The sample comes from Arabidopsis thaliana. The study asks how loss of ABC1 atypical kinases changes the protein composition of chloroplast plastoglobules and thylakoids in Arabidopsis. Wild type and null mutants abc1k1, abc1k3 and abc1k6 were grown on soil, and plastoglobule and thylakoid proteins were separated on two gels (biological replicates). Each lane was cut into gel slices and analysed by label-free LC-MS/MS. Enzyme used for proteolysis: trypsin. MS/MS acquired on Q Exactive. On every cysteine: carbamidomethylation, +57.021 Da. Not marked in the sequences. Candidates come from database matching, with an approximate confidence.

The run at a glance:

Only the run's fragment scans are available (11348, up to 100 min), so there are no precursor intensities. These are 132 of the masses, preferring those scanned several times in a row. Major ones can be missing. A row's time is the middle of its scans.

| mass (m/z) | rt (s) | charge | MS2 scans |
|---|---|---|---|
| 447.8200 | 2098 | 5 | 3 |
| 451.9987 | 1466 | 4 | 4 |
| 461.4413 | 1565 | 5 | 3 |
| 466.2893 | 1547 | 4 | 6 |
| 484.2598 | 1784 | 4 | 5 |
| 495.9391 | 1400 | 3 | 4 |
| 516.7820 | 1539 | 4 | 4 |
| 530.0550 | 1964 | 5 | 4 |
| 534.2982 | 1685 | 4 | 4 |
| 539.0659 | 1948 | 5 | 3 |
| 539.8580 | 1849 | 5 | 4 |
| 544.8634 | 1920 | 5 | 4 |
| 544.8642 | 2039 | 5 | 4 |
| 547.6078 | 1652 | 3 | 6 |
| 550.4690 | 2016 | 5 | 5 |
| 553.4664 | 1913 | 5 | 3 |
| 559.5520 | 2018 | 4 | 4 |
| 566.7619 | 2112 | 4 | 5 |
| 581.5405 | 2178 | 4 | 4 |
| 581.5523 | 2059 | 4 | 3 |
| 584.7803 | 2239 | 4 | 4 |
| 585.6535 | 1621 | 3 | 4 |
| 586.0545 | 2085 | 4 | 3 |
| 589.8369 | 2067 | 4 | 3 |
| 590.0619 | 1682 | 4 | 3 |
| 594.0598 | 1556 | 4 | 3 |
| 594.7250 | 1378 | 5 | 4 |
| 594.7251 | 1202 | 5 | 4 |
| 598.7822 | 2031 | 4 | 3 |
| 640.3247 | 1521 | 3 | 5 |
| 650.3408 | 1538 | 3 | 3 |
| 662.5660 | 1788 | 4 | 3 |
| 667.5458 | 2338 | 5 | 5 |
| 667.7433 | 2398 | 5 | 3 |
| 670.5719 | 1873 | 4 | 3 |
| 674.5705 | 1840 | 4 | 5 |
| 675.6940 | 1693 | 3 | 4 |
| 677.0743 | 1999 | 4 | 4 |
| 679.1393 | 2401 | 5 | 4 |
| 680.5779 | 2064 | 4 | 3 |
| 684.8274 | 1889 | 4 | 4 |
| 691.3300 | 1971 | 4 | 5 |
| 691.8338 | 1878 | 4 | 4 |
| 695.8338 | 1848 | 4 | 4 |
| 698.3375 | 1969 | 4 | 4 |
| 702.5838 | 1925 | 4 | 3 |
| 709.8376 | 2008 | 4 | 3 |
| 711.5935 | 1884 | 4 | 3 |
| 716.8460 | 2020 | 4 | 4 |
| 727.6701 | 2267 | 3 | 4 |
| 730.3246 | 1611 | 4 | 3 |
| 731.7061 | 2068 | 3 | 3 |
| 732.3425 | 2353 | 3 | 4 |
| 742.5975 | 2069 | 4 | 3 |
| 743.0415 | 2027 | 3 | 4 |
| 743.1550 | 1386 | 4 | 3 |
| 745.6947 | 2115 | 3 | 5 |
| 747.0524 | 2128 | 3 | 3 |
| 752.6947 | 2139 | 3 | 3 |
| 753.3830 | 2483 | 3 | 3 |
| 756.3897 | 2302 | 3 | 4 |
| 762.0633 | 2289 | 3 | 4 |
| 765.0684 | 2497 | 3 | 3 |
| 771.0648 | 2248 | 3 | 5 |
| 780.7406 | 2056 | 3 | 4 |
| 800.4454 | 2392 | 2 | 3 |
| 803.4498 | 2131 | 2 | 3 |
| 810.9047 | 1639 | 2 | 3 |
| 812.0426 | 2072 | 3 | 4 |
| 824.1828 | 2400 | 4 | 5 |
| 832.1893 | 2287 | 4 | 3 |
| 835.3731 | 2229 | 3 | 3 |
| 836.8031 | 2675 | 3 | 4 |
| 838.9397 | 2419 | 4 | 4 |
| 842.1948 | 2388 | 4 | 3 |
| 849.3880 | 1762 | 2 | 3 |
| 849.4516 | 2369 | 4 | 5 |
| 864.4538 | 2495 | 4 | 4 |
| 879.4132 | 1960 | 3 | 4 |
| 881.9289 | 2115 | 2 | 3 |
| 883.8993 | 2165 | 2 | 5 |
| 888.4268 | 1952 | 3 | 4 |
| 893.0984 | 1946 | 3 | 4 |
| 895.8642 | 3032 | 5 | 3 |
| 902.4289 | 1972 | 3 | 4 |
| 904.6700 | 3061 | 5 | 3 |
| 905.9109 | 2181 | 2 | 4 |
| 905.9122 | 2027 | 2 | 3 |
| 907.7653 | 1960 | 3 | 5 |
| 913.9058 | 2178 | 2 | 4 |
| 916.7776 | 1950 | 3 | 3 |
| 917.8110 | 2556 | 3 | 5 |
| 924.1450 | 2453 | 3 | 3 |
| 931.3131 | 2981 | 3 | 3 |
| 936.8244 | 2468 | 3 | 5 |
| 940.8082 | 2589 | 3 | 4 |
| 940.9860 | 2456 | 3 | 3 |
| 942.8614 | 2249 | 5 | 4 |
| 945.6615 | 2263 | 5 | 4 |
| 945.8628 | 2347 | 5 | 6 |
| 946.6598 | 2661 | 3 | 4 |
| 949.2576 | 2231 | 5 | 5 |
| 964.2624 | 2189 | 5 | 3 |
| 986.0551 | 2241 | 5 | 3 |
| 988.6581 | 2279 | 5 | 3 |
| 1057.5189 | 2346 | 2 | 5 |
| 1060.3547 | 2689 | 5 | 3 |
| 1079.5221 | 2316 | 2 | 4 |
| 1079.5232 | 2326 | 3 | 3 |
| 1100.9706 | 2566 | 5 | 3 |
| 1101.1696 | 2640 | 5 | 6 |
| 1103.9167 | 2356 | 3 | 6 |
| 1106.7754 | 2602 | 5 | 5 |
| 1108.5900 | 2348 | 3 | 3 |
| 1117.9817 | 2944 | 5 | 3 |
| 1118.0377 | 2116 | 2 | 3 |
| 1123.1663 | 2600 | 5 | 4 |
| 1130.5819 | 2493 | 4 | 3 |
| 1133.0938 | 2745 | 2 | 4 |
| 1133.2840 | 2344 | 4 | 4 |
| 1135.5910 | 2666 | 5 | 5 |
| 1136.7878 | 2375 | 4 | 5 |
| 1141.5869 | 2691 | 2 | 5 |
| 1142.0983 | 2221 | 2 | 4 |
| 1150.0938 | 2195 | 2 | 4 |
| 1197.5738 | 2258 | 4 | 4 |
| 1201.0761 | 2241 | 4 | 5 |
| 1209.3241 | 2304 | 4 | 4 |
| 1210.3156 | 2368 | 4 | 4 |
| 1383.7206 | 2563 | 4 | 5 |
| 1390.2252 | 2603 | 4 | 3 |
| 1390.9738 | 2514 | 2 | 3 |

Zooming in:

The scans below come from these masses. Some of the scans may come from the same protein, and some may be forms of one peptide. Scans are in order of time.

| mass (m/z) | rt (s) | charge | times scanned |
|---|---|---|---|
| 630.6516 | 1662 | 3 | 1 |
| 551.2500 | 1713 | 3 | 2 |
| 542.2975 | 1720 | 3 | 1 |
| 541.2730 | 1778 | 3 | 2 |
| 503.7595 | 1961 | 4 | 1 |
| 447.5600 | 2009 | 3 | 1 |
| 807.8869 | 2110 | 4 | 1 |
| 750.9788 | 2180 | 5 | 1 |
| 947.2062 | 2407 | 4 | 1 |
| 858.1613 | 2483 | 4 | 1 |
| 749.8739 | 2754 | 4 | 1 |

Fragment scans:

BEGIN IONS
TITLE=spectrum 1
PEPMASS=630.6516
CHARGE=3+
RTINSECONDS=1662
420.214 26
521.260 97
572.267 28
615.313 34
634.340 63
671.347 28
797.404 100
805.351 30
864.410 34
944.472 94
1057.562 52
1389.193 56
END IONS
Peak annotations: {"420.214": "y4", "521.260": "y5", "634.340": "y6", "797.404": "y7", "944.472": "y8", "1057.562": "y9"}
Rank 1: M[Oxidation]KEGQKDIFYITGESK
Posterior probability: 90%
Other contenders: none found
Source protein: Heat shock protein 90-1 (HSP90-1, P27323)

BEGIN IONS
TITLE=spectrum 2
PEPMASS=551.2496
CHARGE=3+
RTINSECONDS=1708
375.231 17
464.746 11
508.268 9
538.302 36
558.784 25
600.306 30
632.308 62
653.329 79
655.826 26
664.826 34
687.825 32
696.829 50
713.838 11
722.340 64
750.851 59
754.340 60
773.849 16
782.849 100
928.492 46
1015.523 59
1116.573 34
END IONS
Peak annotations: {"375.231": "y3", "538.302": "y4", "653.329": "y5", "928.492": "y7", "464.746": "y7 2+", "1015.523": "y8", "508.268": "y8 2+", "1116.573": "y9", "558.784": "y9 2+", "632.308": "y10 2+", "696.829": "y11 2+", "754.340": "y12 2+", "782.849": "y13 2+", "600.306": "y10-CH4SO 2+", "664.826": "y11-CH4SO 2+", "687.825": "y11-H2O 2+", "722.340": "y12-CH4SO 2+", "750.851": "y13-CH4SO 2+", "773.849": "y13-H2O 2+"}
Rank 1: SGDEM[Oxidation]TSFKDYVTR
Posterior probability: 99%
Other contenders: none found
Source protein: Heat shock protein 90-1 (HSP90-1, P27323)

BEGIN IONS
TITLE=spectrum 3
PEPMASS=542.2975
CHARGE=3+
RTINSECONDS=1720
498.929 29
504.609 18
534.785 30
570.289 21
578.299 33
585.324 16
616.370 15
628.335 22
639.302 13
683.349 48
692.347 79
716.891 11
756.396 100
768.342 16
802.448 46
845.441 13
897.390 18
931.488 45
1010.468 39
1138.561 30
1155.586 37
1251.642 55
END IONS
Peak annotations: {"616.370": "y5", "802.448": "y6", "931.488": "y7", "534.785": "y8 2+", "1155.586": "y9", "578.299": "y9 2+", "692.347": "y11 2+", "756.396": "y12 2+", "1138.561": "b9", "1251.642": "b10", "683.349": "y11-H2O 2+"}
Rank 1: IKEVSHEWELINK
Posterior probability: 99%
Other contenders: none found
Source protein: Heat shock protein 90-1 (HSP90-1, P27323)

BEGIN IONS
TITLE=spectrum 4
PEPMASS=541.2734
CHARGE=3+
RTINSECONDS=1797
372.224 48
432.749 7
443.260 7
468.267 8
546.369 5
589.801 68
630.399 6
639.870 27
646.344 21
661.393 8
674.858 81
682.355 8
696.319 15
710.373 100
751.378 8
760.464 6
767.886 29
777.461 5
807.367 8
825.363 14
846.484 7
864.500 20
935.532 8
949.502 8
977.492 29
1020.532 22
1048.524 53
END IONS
Peak annotations: {"372.224": "y4", "443.260": "y5", "589.801": "y10 2+", "646.344": "y11 2+", "674.858": "y12 2+", "710.373": "y13 2+", "767.886": "y14 2+"}
Rank 1: SDAGITYREWAPGAK
Posterior probability: 99%
Other contenders: none found
Source protein: 1,4-alpha-glucan-branching enzyme 2-2, chloroplastic/amyloplastic (SBE2.2, Q9LZS3)

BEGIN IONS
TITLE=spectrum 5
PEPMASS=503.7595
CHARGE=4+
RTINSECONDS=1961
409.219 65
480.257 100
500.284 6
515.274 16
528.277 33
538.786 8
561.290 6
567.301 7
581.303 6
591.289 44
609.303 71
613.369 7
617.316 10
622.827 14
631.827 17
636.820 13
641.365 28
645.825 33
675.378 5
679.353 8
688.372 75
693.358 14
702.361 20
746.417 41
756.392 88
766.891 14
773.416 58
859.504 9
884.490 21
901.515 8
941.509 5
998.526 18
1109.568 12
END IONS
Peak annotations: {"409.219": "y3", "480.257": "y4", "609.303": "y5", "528.277": "b4", "641.365": "b5", "756.392": "b6", "884.490": "b7", "617.316": "b10 2+", "645.825": "b11 2+", "702.361": "b12 2+", "766.891": "b13 2+", "591.289": "y5-H2O", "515.274": "b8-H2O 2+", "636.820": "b11-H2O 2+", "693.358": "b12-H2O 2+", "500.284": "a4", "613.369": "a5"}
Rank 1: LREEIDKYEGGLEAFSR
Posterior probability: 99%
Other contenders: none found
Source protein: 1,4-alpha-glucan-branching enzyme 2-2, chloroplastic/amyloplastic (SBE2.2, Q9LZS3)

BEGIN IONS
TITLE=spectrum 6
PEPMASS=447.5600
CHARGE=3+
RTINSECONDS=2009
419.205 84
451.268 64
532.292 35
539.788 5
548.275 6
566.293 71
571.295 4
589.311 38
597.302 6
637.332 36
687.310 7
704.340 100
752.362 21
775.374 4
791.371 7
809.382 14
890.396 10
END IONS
Peak annotations: {"451.268": "y3", "566.293": "y4", "637.332": "y5", "752.362": "y6", "809.382": "y7", "419.205": "b3", "532.292": "b4", "589.311": "b5", "704.340": "b6", "775.374": "b7", "890.396": "b8", "791.371": "y7-H2O", "571.295": "b5-H2O", "687.310": "b6-NH3"}
Rank 1: RFDLGDADYLR
Posterior probability: 99%
Other contenders: none found
Source protein: 1,4-alpha-glucan-branching enzyme 2-2, chloroplastic/amyloplastic (SBE2.2, Q9LZS3)

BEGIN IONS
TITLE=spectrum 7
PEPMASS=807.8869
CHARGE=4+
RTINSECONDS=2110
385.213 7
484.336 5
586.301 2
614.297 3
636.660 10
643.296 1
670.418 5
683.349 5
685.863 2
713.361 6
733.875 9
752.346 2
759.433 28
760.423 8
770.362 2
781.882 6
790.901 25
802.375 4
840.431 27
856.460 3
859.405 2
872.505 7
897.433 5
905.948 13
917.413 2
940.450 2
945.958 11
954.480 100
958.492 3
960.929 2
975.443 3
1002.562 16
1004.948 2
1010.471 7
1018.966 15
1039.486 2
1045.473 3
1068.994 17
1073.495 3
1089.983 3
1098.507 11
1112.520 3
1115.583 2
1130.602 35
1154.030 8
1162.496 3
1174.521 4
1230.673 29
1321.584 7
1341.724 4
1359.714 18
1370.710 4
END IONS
Peak annotations: {"683.349": "y11 2+", "733.875": "y12 2+", "790.901": "y13 2+", "840.431": "y14 2+", "905.948": "y15 2+", "954.480": "y16 2+", "636.660": "y16 3+", "614.297": "b5", "713.361": "b6", "917.413": "b8", "1321.584": "b12", "781.882": "y13-H2O 2+", "897.433": "y15-NH3 2+", "945.958": "y16-NH3 2+", "1010.471": "y17-NH3 2+", "940.450": "b9-CH4SO", "1174.521": "b11-H2O", "1004.948": "b18-H2O 2+", "586.301": "a5"}
Rank 1: IYEAHVGM[Oxidation]SSTEPMVNTYANFRDDVLPR
Posterior probability: 90%
Other contenders: none found
Source protein: 1,4-alpha-glucan-branching enzyme 2-2, chloroplastic/amyloplastic (SBE2.2, Q9LZS3)

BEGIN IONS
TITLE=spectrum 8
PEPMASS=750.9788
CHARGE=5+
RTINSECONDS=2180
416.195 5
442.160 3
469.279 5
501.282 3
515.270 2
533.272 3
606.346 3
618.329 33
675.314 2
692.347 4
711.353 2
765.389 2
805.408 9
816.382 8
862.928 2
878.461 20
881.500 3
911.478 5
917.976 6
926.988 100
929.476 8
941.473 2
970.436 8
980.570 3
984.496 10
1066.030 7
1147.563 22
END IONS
Peak annotations: {"469.279": "y4", "606.346": "y5", "881.500": "y7", "980.570": "y8", "878.461": "y14 2+", "926.988": "y15 2+", "618.329": "y15 3+", "984.496": "y16 2+", "1066.030": "y17 2+", "1147.563": "y18 2+", "765.389": "y18 3+", "941.473": "y23 3+", "533.272": "b5", "816.382": "b8", "929.476": "b9", "917.976": "y15-H2O 2+", "515.270": "b5-H2O", "911.478": "b9-H2O", "416.195": "internal PFNG", "442.160": "internal YYD", "692.347": "internal PFNGIY"}
Rank 1: FSVQAPGEIPFNGIYYDPPEEEKYVFKHPQPK
Posterior probability: 90%
Other contenders: none found
Source protein: 1,4-alpha-glucan-branching enzyme 2-2, chloroplastic/amyloplastic (SBE2.2, Q9LZS3)

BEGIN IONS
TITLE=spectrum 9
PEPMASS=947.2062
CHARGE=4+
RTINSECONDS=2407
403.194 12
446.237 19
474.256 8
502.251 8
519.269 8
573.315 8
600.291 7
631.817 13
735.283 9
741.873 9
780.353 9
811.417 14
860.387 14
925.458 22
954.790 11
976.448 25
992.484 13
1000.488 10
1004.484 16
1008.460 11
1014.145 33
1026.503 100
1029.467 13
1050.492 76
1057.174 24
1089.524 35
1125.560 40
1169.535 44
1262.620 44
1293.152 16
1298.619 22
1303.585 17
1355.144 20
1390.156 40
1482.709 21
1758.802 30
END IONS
Peak annotations: {"446.237": "y4", "811.417": "y7", "925.458": "y8", "1026.503": "y9", "1125.560": "y10", "1262.620": "y11", "631.817": "y11 2+", "1482.709": "y13", "741.873": "y13 2+", "1169.535": "y20 2+", "1390.156": "y24 2+", "1089.524": "y28 3+"}
Rank 1: LGYNAVQIM[Oxidation]AIQEHSYYASFGYHVTNFFAPSSR via the M+1 peak
Posterior probability: 85%
Other contenders: none found
Source protein: 1,4-alpha-glucan-branching enzyme 2-2, chloroplastic/amyloplastic (SBE2.2, Q9LZS3)

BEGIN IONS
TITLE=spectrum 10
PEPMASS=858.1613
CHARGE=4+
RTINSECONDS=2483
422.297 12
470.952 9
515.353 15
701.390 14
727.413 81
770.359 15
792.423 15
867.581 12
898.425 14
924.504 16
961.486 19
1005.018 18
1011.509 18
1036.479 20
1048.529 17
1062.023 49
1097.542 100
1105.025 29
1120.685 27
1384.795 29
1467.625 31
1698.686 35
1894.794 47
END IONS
Peak annotations: no assignments
Rank 1: unassigned

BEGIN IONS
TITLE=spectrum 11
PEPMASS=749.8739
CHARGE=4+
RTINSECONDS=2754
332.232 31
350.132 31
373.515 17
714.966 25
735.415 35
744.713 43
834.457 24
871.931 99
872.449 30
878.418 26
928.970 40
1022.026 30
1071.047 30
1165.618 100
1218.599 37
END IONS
Peak annotations: {"332.232": "y3", "1165.618": "y10", "871.931": "y15 2+", "1071.047": "y19 2+", "350.132": "b3"}
Rank 1: GYEVLYMVDAIDEYAVGQLKEYDGKK
Posterior probability: 60%
Other contenders: none found
Source protein: Heat shock protein 90-1 (HSP90-1, P27323), if the peptide is right

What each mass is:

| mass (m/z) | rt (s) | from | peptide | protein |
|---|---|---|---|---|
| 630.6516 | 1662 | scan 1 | M[Oxidation]KEGQKDIFYITGESK | HSP90-1 |
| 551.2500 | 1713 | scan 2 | SGDEM[Oxidation]TSFKDYVTR | HSP90-1 |
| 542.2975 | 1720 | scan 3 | IKEVSHEWELINK | HSP90-1 |
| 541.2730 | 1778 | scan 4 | SDAGITYREWAPGAK | SBE2.2 |
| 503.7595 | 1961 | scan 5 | LREEIDKYEGGLEAFSR | SBE2.2 |
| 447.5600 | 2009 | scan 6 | RFDLGDADYLR | SBE2.2 |
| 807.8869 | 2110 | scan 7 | IYEAHVGM[Oxidation]SSTEPMVNTYANFRDDVLPR | SBE2.2 |
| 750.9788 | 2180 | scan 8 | FSVQAPGEIPFNGIYYDPPEEEKYVFKHPQPK | SBE2.2 |
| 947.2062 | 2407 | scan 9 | LGYNAVQIM[Oxidation]AIQEHSYYASFGYHVTNFFAPSSR via the M+1 peak | SBE2.2 |
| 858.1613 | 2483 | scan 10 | unassigned | - |
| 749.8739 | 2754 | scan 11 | GYEVLYMVDAIDEYAVGQLKEYDGKK (uncertain) | HSP90-1, if the peptide is right |

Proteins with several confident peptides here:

- Scans 1, 2 and 3: 3 peptides of Heat shock protein 90-1 (HSP90-1, P27323). These scans cover residues 252-264 and 442-471 of its 700 residues. Scan 11 may belong here too.
- Scans 4, 5, 6, 7, 8 and 9: 6 peptides of 1,4-alpha-glucan-branching enzyme 2-2, chloroplastic/amyloplastic (SBE2.2, Q9LZS3). These scans cover residues 149-165, 175-189, 255-286, 293-320, 324-356 and 670-680 of its 805 residues.